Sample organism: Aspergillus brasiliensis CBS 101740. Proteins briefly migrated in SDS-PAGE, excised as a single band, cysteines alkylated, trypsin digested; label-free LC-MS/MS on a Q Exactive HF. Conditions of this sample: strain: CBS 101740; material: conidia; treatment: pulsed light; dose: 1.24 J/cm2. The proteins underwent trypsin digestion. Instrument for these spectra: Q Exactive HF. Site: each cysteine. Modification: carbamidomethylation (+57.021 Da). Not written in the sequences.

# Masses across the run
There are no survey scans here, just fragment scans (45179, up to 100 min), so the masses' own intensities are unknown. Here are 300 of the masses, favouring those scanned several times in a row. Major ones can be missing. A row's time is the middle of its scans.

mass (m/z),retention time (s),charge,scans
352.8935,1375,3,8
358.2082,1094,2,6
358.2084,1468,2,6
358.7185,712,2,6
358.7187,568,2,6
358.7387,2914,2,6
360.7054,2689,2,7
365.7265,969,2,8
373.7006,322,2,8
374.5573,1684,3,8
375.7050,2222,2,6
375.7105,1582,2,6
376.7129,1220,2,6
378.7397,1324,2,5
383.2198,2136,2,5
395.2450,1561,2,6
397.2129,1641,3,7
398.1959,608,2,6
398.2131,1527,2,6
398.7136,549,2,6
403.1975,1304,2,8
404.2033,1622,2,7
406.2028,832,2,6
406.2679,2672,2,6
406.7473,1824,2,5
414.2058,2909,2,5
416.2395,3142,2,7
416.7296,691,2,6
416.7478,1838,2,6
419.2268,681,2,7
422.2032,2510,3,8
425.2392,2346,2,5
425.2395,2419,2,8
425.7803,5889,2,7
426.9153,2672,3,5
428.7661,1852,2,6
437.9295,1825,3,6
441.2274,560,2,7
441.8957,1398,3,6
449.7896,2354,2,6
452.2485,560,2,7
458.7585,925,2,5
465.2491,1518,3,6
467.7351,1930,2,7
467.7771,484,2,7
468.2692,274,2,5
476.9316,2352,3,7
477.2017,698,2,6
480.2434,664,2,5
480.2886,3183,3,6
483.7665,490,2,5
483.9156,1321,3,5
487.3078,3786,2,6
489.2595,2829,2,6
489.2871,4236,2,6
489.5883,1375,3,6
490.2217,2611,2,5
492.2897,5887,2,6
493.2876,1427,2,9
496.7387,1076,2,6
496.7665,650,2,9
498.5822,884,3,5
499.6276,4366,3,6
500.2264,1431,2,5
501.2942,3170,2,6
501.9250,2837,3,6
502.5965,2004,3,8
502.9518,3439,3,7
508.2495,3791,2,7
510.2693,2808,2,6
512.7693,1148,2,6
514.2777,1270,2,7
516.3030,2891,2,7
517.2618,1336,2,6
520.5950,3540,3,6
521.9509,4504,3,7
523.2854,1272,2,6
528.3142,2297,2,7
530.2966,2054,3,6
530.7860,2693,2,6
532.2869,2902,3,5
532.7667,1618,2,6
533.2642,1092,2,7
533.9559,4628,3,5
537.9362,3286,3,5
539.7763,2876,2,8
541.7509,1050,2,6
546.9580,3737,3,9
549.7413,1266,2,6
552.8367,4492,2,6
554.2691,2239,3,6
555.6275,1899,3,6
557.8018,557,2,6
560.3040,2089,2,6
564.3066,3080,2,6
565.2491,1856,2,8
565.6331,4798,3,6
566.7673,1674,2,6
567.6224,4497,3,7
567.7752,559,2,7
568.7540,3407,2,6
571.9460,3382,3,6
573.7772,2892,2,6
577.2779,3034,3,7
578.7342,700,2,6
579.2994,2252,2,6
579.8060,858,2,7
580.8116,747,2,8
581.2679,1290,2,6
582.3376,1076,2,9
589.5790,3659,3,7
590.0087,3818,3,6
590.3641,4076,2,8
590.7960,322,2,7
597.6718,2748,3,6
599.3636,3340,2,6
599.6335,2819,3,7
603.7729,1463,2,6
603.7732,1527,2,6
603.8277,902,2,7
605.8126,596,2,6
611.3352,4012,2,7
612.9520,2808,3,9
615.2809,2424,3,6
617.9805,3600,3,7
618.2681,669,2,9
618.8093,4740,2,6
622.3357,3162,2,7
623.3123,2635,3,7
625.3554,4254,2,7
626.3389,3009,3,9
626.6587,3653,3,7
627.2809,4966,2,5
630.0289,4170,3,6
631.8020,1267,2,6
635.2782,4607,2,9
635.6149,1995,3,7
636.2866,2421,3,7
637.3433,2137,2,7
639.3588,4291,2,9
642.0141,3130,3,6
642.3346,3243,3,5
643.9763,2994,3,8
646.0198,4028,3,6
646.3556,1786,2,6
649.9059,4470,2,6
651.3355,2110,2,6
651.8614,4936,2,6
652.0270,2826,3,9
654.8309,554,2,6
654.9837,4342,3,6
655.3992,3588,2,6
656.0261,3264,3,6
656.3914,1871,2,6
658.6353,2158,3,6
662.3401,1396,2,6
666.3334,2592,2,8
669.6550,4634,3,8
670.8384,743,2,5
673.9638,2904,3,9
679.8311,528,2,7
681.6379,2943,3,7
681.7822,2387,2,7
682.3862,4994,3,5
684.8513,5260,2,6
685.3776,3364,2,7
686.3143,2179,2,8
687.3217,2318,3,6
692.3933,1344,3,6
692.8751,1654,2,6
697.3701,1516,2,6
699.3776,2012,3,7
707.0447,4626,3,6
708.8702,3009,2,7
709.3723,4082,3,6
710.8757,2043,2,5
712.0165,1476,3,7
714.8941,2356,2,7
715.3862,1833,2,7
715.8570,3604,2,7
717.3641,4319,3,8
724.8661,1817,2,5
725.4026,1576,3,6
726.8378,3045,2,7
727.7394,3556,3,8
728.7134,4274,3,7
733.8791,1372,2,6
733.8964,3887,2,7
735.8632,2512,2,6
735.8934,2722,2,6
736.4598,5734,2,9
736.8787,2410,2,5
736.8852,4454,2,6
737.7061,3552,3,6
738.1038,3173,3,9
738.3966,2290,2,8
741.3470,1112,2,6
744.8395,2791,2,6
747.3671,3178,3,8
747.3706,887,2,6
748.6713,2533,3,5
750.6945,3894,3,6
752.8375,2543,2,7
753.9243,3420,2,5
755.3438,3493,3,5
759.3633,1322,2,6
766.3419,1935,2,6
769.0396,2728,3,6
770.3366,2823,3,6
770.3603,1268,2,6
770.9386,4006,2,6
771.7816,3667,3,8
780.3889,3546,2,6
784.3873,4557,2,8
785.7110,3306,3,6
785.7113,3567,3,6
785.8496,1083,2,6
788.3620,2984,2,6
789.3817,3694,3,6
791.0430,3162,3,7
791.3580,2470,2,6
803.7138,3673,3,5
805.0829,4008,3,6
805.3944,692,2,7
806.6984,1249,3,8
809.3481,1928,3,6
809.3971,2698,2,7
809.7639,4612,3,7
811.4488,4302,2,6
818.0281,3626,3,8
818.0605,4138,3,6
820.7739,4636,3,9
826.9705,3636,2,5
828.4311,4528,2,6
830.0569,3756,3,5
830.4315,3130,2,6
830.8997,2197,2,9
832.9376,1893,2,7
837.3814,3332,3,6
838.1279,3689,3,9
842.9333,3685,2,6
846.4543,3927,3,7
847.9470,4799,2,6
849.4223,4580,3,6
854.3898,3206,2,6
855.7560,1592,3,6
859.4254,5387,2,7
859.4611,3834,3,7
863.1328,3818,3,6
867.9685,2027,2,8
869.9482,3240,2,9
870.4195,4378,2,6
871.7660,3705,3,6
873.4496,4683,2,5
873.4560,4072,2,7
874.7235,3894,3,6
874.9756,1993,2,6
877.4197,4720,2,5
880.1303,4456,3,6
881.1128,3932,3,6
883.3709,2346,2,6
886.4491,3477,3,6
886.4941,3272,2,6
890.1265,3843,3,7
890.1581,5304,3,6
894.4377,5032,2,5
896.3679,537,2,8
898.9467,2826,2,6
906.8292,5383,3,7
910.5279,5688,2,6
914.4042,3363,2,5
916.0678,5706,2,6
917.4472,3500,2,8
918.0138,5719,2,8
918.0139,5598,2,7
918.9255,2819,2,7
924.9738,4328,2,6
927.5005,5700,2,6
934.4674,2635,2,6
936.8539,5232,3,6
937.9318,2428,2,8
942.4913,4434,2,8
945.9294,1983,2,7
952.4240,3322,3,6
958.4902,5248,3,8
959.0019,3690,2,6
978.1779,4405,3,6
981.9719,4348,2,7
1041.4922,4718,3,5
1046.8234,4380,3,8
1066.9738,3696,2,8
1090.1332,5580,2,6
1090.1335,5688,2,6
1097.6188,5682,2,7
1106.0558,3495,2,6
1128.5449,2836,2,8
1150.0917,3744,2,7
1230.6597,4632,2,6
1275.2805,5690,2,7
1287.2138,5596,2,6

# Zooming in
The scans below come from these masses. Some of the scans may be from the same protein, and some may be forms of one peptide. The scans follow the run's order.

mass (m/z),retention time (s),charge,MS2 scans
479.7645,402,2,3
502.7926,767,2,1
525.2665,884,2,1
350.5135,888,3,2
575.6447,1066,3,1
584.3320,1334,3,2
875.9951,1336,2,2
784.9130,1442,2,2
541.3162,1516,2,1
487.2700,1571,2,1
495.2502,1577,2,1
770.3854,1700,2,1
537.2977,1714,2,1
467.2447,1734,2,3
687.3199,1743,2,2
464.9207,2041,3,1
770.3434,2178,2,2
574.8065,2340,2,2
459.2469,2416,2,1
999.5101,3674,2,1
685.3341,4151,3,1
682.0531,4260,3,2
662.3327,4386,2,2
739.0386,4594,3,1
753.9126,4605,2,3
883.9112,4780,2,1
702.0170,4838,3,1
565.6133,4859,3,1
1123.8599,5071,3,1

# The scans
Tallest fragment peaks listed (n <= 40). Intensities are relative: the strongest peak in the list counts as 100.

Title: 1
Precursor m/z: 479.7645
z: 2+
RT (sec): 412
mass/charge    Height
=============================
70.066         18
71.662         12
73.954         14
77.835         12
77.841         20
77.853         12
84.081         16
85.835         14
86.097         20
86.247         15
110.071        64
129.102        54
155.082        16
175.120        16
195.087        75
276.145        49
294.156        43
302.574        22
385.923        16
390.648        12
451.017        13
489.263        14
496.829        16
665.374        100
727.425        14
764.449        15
Peak assignments: 175.120 (y(1) +R), 665.374 (y(6)), 764.449 (y(7) +V), 195.087 (b(2) +HG), 294.156 (b(3) +V), 276.145 (b(3)-H2O), 70.066 (P immonium), 110.071 (H immonium)
Interpretation: HGVPAPQPR, highly likely

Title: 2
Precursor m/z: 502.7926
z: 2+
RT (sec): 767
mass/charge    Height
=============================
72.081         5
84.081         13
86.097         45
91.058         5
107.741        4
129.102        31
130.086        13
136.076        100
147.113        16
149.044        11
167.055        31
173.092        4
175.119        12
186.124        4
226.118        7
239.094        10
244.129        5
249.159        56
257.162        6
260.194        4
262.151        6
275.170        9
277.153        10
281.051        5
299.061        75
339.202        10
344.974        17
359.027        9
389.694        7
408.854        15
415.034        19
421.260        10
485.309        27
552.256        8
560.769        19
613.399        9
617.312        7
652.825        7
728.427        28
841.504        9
Peak assignments: 147.113 (y(1) +K), 275.170 (y(2) +Q), 485.309 (y(4) +PL), 613.399 (y(5) +K), 728.427 (y(6) +D), 841.504 (y(7) +L), 421.260 (y(7)++), 277.153 (b(2) +YL), 129.102 (y(1)-H2O), 130.086 (y(1)-NH3), 249.159 (a(2)), 244.129 (int(DK)), 339.202 (int(PLQ)), 84.081 (K-NH3 immonium), 86.097 (L/I immonium), 136.076 (Y immonium)
Interpretation: YLDKPLQK, almost certain

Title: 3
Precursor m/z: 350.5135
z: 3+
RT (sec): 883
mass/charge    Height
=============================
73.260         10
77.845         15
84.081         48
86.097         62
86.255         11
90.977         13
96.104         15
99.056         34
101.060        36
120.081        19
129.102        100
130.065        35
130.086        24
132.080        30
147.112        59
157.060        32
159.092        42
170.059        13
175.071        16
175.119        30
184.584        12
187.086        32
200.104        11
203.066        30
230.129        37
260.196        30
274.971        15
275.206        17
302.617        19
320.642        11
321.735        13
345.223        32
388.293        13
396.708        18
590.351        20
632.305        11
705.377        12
Peak assignments: 147.112 (y(1) +K), 275.206 (y(2) +K), 388.293 (y(3) +L), 590.351 (y(5) +SD), 705.377 (y(6) +D), 396.708 (y(7)++ +S), 129.102 (y(1)-H2O), 130.086 (y(1)-NH3), 230.129 (a(2)), 84.081 (K-NH3 immonium), 86.097 (L/I immonium), 159.092 (W immonium)
Interpretation: AWSDSDLKK, almost certain

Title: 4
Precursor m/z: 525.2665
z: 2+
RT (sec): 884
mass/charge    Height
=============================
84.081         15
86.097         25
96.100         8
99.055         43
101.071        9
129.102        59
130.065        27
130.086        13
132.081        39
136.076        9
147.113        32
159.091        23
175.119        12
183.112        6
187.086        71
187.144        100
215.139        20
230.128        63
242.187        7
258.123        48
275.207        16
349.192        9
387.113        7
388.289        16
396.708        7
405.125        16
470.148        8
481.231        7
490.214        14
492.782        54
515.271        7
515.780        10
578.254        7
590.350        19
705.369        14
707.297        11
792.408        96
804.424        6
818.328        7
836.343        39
The same neutral mass as scan 3, at another charge and at about the same time. Shared peaks include that scan's y(1), y(2), y(3), y(5), y(6) and y(7)++.
Peak assignments: 147.113 (y(1) +K), 275.207 (y(2) +K), 388.289 (y(3) +L), 590.350 (y(5) +SD), 705.369 (y(6) +D), 792.408 (y(7) +S), 396.708 (y(7)++), 258.123 (b(2) +AW), 129.102 (y(1)-H2O), 130.086 (y(1)-NH3), 481.231 (y(8)-NH3++), 230.128 (a(2)), 405.125 (int(SDSD)), 84.081 (K-NH3 immonium), 86.097 (L/I immonium), 159.091 (W immonium)
Interpretation: AWSDSDLKK, almost certain

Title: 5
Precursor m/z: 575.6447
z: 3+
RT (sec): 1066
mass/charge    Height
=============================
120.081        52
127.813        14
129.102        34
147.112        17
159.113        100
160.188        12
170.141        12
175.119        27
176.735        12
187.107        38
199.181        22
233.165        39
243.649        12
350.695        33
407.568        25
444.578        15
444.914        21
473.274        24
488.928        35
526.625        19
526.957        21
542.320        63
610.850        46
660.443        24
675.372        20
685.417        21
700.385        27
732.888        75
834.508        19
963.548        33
Peak assignments: 175.119 (y(1) +R), 700.385 (y(6)), 350.695 (y(6)++), 542.320 (y(10)++), 610.850 (y(11)++ +H), 675.372 (y(12)++ +E), 732.888 (y(13)++ +D), 488.928 (y(13)+++), 526.625 (y(14)+++ +L), 233.165 (a(2)), 120.081 (F immonium), 526.957 (y(14)+++ iso1)
Interpretation: FLDEHGVKVPQGSRR, highly likely

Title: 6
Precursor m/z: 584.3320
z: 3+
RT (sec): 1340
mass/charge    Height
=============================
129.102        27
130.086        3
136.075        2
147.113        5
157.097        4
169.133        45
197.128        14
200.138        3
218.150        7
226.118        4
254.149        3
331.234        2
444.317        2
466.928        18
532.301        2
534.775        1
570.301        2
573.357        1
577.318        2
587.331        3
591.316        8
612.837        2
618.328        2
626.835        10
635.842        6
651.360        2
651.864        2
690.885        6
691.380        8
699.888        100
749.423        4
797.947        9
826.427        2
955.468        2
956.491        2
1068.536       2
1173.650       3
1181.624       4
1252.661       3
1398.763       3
Peak assignments: 147.113 (y(1) +K), 218.150 (y(2) +A), 331.234 (y(3) +L), 444.317 (y(4) +L), 573.357 (y(5) +E), 1173.650 (y(10)), 587.331 (y(10)++), 651.360 (y(11)++ +Q), 1398.763 (y(12) +P), 699.888 (y(12)++), 749.423 (y(13)++ +V), 797.947 (y(14)++ +P), 157.097 (b(2) +GV), 254.149 (b(3) +P), 532.301 (b(10)++), 130.086 (y(1)-NH3), 200.138 (y(2)-H2O), 690.885 (y(12)-H2O++), 691.380 (y(12)-NH3++), 129.102 (a(2)), 169.133 (int(VP-CO)), 197.128 (int(VP)), 226.118 (int(PQ)), 651.864 (y(11)++ iso1)
Interpretation: GVPVPQSNKRDELLAK, almost certain

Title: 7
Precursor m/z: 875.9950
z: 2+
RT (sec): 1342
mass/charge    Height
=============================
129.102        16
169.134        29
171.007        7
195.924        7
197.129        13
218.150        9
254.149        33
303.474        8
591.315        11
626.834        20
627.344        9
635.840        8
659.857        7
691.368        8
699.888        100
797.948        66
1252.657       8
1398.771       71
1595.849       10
The same neutral mass as scan 6, in a different charge state and at about the same time. The peaks in common include that scan's b(3), y(2), y(12), y(12)++ and y(14)++.
Peak assignments: 218.150 (y(2) +AK), 1398.771 (y(12)), 699.888 (y(12)++), 797.948 (y(14)++ +PV), 254.149 (b(3) +GVP), 691.368 (y(12)-NH3++), 129.102 (a(2)), 169.134 (int(VP-CO)), 197.129 (int(VP))
Interpretation: GVPVPQSNKRDELLAK, highly likely

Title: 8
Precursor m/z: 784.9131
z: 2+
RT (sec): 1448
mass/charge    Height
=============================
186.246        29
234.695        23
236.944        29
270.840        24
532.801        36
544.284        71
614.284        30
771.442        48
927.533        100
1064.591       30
Peak assignments: 544.284 (y(5)), 771.442 (y(7) +KV), 927.533 (y(9) +GV), 1064.591 (y(10) +H), 532.801 (y(10)++)
Interpretation: FLDEHGVKVPQGSR, highly likely

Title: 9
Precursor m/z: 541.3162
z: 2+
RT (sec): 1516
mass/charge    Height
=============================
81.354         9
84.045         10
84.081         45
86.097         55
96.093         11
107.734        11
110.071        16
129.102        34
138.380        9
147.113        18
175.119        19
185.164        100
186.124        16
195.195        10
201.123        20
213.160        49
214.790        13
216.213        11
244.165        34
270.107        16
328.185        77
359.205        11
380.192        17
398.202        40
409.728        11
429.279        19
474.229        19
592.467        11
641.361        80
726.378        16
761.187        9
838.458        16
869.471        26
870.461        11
Peak assignments: 147.113 (y(1) +K), 244.165 (y(2) +P), 429.279 (y(4) +GK), 641.361 (y(6) +PD), 869.471 (y(8) +DI), 213.160 (b(2) +VL), 328.185 (b(3) +D), 838.458 (b(8)), 129.102 (y(1)-H2O), 185.164 (a(2)), 186.124 (int(GK)), 270.107 (int(PDG)), 398.202 (int(PDGK)), 84.081 (K-NH3 immonium), 86.097 (L/I immonium)
Interpretation: VLDIPDGKPK, almost certain

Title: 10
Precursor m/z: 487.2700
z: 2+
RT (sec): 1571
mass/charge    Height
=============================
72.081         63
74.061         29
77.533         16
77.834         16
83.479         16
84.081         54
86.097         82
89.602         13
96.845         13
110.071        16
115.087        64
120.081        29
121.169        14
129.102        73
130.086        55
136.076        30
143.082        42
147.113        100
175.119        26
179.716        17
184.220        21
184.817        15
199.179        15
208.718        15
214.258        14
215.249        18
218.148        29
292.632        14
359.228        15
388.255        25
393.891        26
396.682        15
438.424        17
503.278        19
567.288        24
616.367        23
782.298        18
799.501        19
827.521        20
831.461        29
Peak assignments: 147.113 (y(1) +K), 218.148 (y(2) +A), 388.255 (y(4) +GL), 503.278 (y(5) +D), 616.367 (y(6) +L), 831.461 (y(8) +TN), 143.082 (b(2) +AA), 129.102 (y(1)-H2O), 130.086 (y(1)-NH3), 115.087 (a(2)), 74.061 (T immonium), 84.081 (K-NH3 immonium), 86.097 (L/I immonium)
Interpretation: AATNLDGLAK, almost certain

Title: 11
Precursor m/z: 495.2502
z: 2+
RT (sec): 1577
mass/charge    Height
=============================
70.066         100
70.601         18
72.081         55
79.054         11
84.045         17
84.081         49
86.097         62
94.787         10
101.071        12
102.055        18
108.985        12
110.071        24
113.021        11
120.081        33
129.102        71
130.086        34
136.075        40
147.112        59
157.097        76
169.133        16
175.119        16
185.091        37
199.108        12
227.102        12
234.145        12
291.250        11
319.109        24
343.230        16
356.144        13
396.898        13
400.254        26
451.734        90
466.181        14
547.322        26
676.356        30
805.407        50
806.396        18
Peak assignments: 147.112 (y(1) +K), 343.230 (y(3) +PV), 400.254 (y(4) +G), 547.322 (y(5) +F), 805.407 (y(7) +EE), 451.734 (y(8)++ +P), 185.091 (b(2) +SP), 129.102 (y(1)-H2O), 130.086 (y(1)-NH3), 157.097 (a(2)), 199.108 (int(PE-CO)), 227.102 (int(PE)), 356.144 (int(PEE)), 70.066 (P immonium), 72.081 (V immonium), 84.045 (E-H2O immonium), 84.081 (K-NH3 immonium), 102.055 (E immonium), 120.081 (F immonium)
Interpretation: SPEEFGPVK, almost certain

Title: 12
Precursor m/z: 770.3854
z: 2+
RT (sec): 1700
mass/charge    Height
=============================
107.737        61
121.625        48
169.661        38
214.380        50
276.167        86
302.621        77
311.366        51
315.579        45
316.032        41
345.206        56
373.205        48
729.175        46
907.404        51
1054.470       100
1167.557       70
Peak assignments: 276.167 (y(2) +TR), 907.404 (y(8)), 1054.470 (y(9) +F), 1167.557 (y(10) +L), 373.205 (b(4))
Interpretation: TTAVLFDEGKSDTR, highly likely

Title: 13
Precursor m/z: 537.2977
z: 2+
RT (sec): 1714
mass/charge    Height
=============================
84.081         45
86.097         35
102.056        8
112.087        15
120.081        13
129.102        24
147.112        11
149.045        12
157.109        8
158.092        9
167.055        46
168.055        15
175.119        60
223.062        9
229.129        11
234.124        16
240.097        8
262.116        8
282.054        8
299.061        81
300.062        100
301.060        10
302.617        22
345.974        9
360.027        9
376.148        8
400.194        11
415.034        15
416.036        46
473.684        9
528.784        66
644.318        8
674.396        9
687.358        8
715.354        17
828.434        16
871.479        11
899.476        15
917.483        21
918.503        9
Peak assignments: 175.119 (y(1) +R), 674.396 (y(6)), 917.483 (y(8) +NE), 400.194 (b(3) +RNE), 644.318 (b(5) +LM), 715.354 (b(6) +A), 828.434 (b(7) +L), 899.476 (b(8) +A), 157.109 (y(1)-H2O), 158.092 (y(1)-NH3), 229.129 (y(2)-NH3), 687.358 (a(6)), 871.479 (a(8)), 528.784 (precursor-NH3++), 86.097 (L/I immonium), 102.056 (E immonium), 112.087 (R-NH3 immonium)
Interpretation: RNELMALAR, almost certain

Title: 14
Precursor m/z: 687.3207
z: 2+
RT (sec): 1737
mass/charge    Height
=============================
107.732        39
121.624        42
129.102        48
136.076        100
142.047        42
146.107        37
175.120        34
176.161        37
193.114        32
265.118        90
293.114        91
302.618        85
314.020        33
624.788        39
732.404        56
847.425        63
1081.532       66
Peak assignments: 175.120 (y(1) +R), 732.404 (y(7)), 847.425 (y(8) +D), 1081.532 (y(10) +AY), 293.114 (b(2) +YE), 265.118 (a(2)), 136.076 (Y immonium)
Interpretation: YEAYDAATSVQR, highly likely

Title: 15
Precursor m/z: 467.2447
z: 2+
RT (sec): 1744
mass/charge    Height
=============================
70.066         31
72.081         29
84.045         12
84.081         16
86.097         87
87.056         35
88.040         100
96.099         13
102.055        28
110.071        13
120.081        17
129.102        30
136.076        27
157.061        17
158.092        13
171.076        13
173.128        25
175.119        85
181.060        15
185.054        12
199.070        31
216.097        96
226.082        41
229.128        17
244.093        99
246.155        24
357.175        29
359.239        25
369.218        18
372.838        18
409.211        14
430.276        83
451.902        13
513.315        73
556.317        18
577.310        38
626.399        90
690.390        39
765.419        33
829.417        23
Peak assignments: 175.119 (y(1) +R), 246.155 (y(2) +A), 359.239 (y(3) +L), 430.276 (y(4) +A), 577.310 (y(5) +M(ox)), 690.390 (y(6) +L), 244.093 (b(2) +NE), 357.175 (b(3) +L), 158.092 (y(1)-NH3), 229.128 (y(2)-NH3), 513.315 (y(5)-CH4SO), 626.399 (y(6)-CH4SO), 226.082 (b(2)-H2O), 87.056 (a(1)), 216.097 (a(2)), 84.045 (E-H2O immonium), 86.097 (L/I immonium), 102.055 (E immonium)
Interpretation: NELM(ox)ALAR, almost certain

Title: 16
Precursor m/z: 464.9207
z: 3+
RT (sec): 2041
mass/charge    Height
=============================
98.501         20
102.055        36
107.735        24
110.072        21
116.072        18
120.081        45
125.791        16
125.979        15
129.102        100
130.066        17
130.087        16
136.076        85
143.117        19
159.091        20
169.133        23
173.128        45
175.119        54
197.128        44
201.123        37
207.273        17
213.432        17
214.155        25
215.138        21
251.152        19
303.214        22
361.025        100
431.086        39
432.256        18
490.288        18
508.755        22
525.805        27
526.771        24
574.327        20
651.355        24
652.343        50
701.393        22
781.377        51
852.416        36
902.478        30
Peak assignments: 175.119 (y(1) +R), 303.214 (y(2) +K), 432.256 (y(3) +E), 652.343 (y(5) +GY), 781.377 (y(6) +E), 852.416 (y(7) +A), 526.771 (y(9)++ +SL), 214.155 (a(2)), 102.055 (E immonium), 136.076 (Y immonium)
Interpretation: QLVSLAEGYEKR, almost certain

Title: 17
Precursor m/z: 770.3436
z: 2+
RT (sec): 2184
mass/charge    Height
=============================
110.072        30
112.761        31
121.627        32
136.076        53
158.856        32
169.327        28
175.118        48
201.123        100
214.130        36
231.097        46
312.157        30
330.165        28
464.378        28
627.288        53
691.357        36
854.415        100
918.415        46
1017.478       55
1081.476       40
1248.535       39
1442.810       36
Peak assignments: 175.118 (y(1) +R), 627.288 (y(5)), 918.415 (y(7) +YQ), 1081.476 (y(8) +Y), 330.165 (b(3) +EVT), 854.415 (y(7)-CH4SO), 1017.478 (y(8)-CH4SO), 312.157 (b(3)-H2O), 201.123 (a(2)), 231.097 (int(TE)), 136.076 (Y immonium)
Interpretation: EVTEYYQAM(ox)YAR, highly likely

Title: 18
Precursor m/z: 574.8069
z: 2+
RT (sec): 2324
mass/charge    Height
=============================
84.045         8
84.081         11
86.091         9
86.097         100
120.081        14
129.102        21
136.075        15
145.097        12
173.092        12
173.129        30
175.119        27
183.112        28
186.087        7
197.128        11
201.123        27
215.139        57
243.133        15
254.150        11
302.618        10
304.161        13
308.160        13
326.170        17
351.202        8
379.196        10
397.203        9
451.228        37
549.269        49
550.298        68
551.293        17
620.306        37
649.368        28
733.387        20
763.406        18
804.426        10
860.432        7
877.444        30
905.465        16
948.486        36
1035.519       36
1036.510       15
Peak assignments: 175.119 (y(1) +R), 304.161 (y(2) +E), 451.228 (y(3) +F), 550.298 (y(4) +V), 649.368 (y(5) +V), 763.406 (y(6) +N), 877.444 (y(7) +N), 948.486 (y(8) +A), 1035.519 (y(9) +S), 201.123 (b(2) +LS), 183.112 (b(2)-H2O), 254.150 (b(3)-H2O), 173.129 (a(2)), 186.087 (int(AN)), 84.045 (E-H2O immonium), 86.097 (L/I immonium), 120.081 (F immonium)
Interpretation: LSANNVVFER, almost certain

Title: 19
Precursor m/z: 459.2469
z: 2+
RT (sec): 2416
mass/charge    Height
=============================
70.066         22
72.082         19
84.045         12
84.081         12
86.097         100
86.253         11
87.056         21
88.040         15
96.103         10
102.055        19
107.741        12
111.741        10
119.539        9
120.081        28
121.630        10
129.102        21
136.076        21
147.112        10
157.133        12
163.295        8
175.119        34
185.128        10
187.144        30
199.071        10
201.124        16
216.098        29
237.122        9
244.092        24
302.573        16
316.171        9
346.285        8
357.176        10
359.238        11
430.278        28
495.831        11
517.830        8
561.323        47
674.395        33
Relative to scan 15, this peptide measures about 16.00 Da lighter. Recurring here: that scan's b(2), b(3), y(1), y(3) and y(4). Moved by the same mass: that scan's y(5) to 561.323, y(6) to 674.395.
Peak assignments: 175.119 (y(1) +R), 359.238 (y(3) +LA), 430.278 (y(4) +A), 561.323 (y(5) +M), 674.395 (y(6) +L), 244.092 (b(2) +NE), 357.176 (b(3) +L), 87.056 (a(1)), 216.098 (a(2)), 157.133 (int(AL-CO)), 185.128 (int(AL)), 84.045 (E-H2O immonium), 86.097 (L/I immonium), 102.055 (E immonium)
Interpretation: NELMALAR, almost certain

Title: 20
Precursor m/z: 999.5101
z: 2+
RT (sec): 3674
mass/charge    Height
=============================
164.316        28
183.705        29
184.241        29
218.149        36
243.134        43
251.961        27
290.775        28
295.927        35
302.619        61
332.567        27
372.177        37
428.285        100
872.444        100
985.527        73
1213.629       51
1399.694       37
Peak assignments: 218.149 (y(2) +AK), 428.285 (y(4) +PL), 872.444 (y(9)), 985.527 (y(10) +L), 1213.629 (y(12) +EV), 1399.694 (y(14) +DA), 243.134 (b(2) +EI), 372.177 (b(3) +E)
Interpretation: EIEVQDAEVLGNDGTPLAK, highly likely

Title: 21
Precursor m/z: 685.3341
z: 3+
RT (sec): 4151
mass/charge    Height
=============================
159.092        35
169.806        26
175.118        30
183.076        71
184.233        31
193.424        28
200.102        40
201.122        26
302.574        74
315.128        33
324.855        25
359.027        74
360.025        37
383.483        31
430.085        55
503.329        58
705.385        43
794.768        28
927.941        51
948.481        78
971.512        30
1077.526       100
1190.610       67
Peak assignments: 503.329 (y(4)), 705.385 (y(6) +SD), 948.481 (y(8) +GW), 1077.526 (y(9) +E), 1190.610 (y(10) +I), 927.941 (y(16)++), 200.102 (b(2) +AQ), 315.128 (b(3) +D), 183.076 (b(2)-NH3), 201.122 (int(TV)), 159.092 (W immonium)
Interpretation: AQDSFDTVIEGWSDSRLK, highly likely

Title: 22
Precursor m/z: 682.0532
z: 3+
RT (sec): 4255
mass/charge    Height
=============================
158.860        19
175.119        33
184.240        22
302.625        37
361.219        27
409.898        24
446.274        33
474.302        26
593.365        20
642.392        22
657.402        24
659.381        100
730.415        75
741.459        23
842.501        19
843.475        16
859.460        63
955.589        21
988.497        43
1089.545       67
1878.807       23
Peak assignments: 175.119 (y(1) +R), 361.219 (y(3) +SV), 474.302 (y(4) +L), 659.381 (y(6) +GQ), 730.415 (y(7) +A), 859.460 (y(8) +E), 988.497 (y(9) +E), 1089.545 (y(10) +T), 446.274 (b(4)), 642.392 (b(6) +PV), 741.459 (b(7) +V), 842.501 (b(8) +T), 955.589 (b(9) +I)
Interpretation: KIGFPVVTITEEAGQLSVR, almost certain

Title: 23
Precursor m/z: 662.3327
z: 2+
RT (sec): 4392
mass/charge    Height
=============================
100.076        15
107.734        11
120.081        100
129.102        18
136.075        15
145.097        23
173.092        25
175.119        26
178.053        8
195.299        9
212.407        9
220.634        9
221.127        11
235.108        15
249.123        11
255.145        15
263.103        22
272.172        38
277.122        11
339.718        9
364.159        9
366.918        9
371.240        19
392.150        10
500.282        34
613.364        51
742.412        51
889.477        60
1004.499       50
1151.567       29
Peak assignments: 175.119 (y(1) +R), 272.172 (y(2) +P), 371.240 (y(3) +V), 500.282 (y(4) +E), 613.364 (y(5) +I), 742.412 (y(6) +E), 889.477 (y(7) +F), 1004.499 (y(8) +D), 1151.567 (y(9) +F), 173.092 (b(2) +AT), 255.145 (y(2)-NH3), 145.097 (a(2)), 221.127 (int(TF-CO)), 235.108 (int(FD-CO)), 249.123 (int(TF)), 263.103 (int(FD)), 120.081 (F immonium)
Interpretation: ATFDFEIEVPR, almost certain

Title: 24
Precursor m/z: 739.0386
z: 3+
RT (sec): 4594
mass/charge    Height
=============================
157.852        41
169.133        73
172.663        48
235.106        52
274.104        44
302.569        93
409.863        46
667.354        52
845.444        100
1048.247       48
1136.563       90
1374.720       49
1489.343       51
Peak assignments: 845.444 (y(8)), 1136.563 (y(10) +YQ), 235.106 (b(2) +AY)
Interpretation: AYLDSYGIPVYQGSGINELR, about even

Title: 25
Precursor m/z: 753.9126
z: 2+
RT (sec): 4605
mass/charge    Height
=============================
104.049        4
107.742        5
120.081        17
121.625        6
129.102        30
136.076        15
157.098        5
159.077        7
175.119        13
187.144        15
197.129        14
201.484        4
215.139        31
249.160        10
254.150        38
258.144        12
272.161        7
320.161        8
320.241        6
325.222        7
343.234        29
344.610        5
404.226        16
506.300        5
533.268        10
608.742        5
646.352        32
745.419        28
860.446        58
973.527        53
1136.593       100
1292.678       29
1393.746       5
Peak assignments: 175.119 (y(1) +R), 404.226 (y(4) +SAA), 533.268 (y(5) +E), 646.352 (y(6) +L), 745.419 (y(7) +V), 860.446 (y(8) +D), 973.527 (y(9) +L), 1136.593 (y(10) +Y), 1292.678 (y(12) +GV), 1393.746 (y(13) +T), 215.139 (b(2) +LT), 272.161 (b(3) +G), 197.129 (b(2)-H2O), 254.150 (b(3)-H2O), 187.144 (a(2)), 129.102 (int(GV-CO)), 157.098 (int(GV)), 159.077 (int(TG)), 258.144 (int(TGV)), 320.161 (int(GVY)), 136.076 (Y immonium)
Interpretation: LTGVYLDVLESAAR, almost certain

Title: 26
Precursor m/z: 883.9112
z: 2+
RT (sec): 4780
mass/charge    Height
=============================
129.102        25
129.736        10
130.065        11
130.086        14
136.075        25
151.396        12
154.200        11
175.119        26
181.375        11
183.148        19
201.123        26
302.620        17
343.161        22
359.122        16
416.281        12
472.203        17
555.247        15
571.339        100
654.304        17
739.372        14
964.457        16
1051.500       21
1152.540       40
Peak assignments: 175.119 (y(1) +R), 571.339 (y(4) +PWI), 964.457 (y(7) +FMD), 1051.500 (y(8) +S), 1152.540 (y(9) +T), 201.123 (int(VT)), 343.161 (int(QDV))
Interpretation: ASNQDVTSFMDPWIR, highly likely

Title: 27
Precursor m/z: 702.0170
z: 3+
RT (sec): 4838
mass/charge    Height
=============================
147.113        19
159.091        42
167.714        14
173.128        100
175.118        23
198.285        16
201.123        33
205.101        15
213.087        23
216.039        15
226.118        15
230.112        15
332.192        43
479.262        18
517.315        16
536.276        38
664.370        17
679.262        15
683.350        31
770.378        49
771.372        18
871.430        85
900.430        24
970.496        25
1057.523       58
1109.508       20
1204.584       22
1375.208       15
Peak assignments: 147.113 (y(1) +K), 332.192 (y(3) +GQ), 479.262 (y(4) +F), 536.276 (y(5) +G), 683.350 (y(6) +F), 770.378 (y(7) +S), 871.430 (y(8) +T), 970.496 (y(9) +V), 1057.523 (y(10) +S), 1204.584 (y(11) +F), 201.123 (b(2) +SI), 900.430 (b(9)), 173.128 (a(2)), 230.112 (int(QT))
Interpretation: SIQTDGINAFSVTSFGFGQK, almost certain

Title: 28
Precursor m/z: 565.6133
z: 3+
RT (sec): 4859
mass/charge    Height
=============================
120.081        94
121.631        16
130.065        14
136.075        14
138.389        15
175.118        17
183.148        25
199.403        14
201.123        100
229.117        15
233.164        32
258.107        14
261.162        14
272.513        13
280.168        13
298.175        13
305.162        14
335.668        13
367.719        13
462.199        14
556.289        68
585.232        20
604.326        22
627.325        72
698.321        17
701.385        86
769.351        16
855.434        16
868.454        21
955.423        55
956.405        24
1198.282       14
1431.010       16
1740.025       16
Peak assignments: 175.118 (y(1) +R), 556.289 (y(4) +SFF), 627.325 (y(5) +A), 855.434 (y(7) +DI), 585.232 (b(5)), 698.321 (b(6) +I), 769.351 (b(7) +A), 955.423 (b(9) +AD), 305.162 (a(3)), 201.123 (int(DI-CO)), 229.117 (int(DI)), 258.107 (int(AAD)), 120.081 (F immonium)
Interpretation: FANHDIAADIASFFR, almost certain

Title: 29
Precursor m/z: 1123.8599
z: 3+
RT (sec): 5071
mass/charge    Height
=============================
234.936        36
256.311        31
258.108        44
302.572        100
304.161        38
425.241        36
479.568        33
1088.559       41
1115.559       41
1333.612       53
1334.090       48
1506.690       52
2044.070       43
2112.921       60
Peak assignments: 304.161 (y(2) +ER), 1088.559 (y(8)), 1506.690 (y(12)), 2112.921 (y(16)), 1333.612 (y(21)++)
Interpretation: LGEAVAYPGNWVYEQWSESDLKEWLDER, about even

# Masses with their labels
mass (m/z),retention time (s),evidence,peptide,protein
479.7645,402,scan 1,HGVPAPQPR,Stress response protein ish1 (A0A1L9UJN0)
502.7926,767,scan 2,YLDKPLQK,Fatty acid synthase subunit alpha (A0A1L9UUG5)
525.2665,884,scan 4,AWSDSDLKK,Stress response protein ish1 (A0A1L9UJN0)
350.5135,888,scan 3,AWSDSDLKK,Stress response protein ish1 (A0A1L9UJN0)
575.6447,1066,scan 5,FLDEHGVKVPQGSRR,Stress response protein ish1 (A0A1L9UJN0)
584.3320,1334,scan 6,GVPVPQSNKRDELLAK,Stress response protein ish1 (A0A1L9UJN0)
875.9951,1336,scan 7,GVPVPQSNKRDELLAK,Stress response protein ish1 (A0A1L9UJN0)
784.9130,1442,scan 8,FLDEHGVKVPQGSR,Stress response protein ish1 (A0A1L9UJN0)
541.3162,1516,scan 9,VLDIPDGKPK,CENP-V/GFA domain-containing protein (A0A1L9UVM2)
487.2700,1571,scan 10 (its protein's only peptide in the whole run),AATNLDGLAK,protein disulfide-isomerase (A0A1L9UTU0) (rests on one peptide)
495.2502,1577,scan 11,SPEEFGPVK,CENP-V/GFA domain-containing protein (A0A1L9UVM2)
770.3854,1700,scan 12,TTAVLFDEGKSDTR,Aminopeptidase (A0A1L9UCC8)
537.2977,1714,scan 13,RNELMALAR,Stress response protein ish1 (A0A1L9UJN0)
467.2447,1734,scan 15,NELM(ox)ALAR,Stress response protein ish1 (A0A1L9UJN0)
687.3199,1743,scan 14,YEAYDAATSVQR,Fatty acid synthase subunit alpha (A0A1L9UUG5)
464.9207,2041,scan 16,QLVSLAEGYEKR,MPN domain-containing protein (A0A1L9UM79)
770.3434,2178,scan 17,EVTEYYQAM(ox)YAR,Fatty acid synthase subunit alpha (A0A1L9UUG5)
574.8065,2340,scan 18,LSANNVVFER,Aminopeptidase (A0A1L9UCC8)
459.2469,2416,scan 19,NELMALAR,Stress response protein ish1 (A0A1L9UJN0)
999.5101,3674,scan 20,EIEVQDAEVLGNDGTPLAK,Aminopeptidase (A0A1L9UCC8)
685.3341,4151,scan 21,AQDSFDTVIEGWSDSRLK,Stress response protein ish1 (A0A1L9UJN0)
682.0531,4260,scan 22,KIGFPVVTITEEAGQLSVR,Aminopeptidase (A0A1L9UCC8)
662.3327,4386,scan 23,ATFDFEIEVPR,Aminopeptidase (A0A1L9UCC8)
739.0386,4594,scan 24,AYLDSYGIPVYQGSGINELR (uncertain),"Stress response protein ish1 (A0A1L9UJN0), if the peptide is right"
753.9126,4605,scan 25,LTGVYLDVLESAAR,Fatty acid synthase subunit alpha (A0A1L9UUG5)
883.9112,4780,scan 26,ASNQDVTSFMDPWIR,Aminopeptidase (A0A1L9UCC8)
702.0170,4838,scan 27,SIQTDGINAFSVTSFGFGQK,Fatty acid synthase subunit alpha (A0A1L9UUG5)
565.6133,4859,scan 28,FANHDIAADIASFFR,Aminopeptidase (A0A1L9UCC8)
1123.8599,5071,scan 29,LGEAVAYPGNWVYEQWSESDLKEWLDER (uncertain),"Stress response protein ish1 (A0A1L9UJN0), if the peptide is right"

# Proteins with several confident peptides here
- Scans 1, 3, 4, 5, 6, 7, 8, 13, 15, 19 and 21: 8 peptides of Stress response protein ish1 (ASPBRDRAFT_125142, A0A1L9UJN0). These scans cover residues 108-116, 216-247, 294-311 and 318-333 of its 527 residues. Scans 24 and 29 may belong here too.
- Scans 2, 14, 17, 25 and 27: 5 peptides of Fatty acid synthase subunit alpha (ASPBRDRAFT_205359, A0A1L9UUG5). These scans cover residues 65-76, 632-645, 690-701, 1240-1247 and 1609-1628 of its 1862 residues.
- Scans 9 and 11: 2 peptides of CENP-V/GFA domain-containing protein (ASPBRDRAFT_51451, A0A1L9UVM2). These scans cover residues 43-51 and 179-188 of its 207 residues.
- Scans 12, 18, 20, 22, 23, 26 and 28: 7 peptides of Aminopeptidase (ASPBRDRAFT_45582, A0A1L9UCC8). These scans cover residues 151-169, 260-270, 394-407, 551-584, 902-911 and 920-934 of its 976 residues.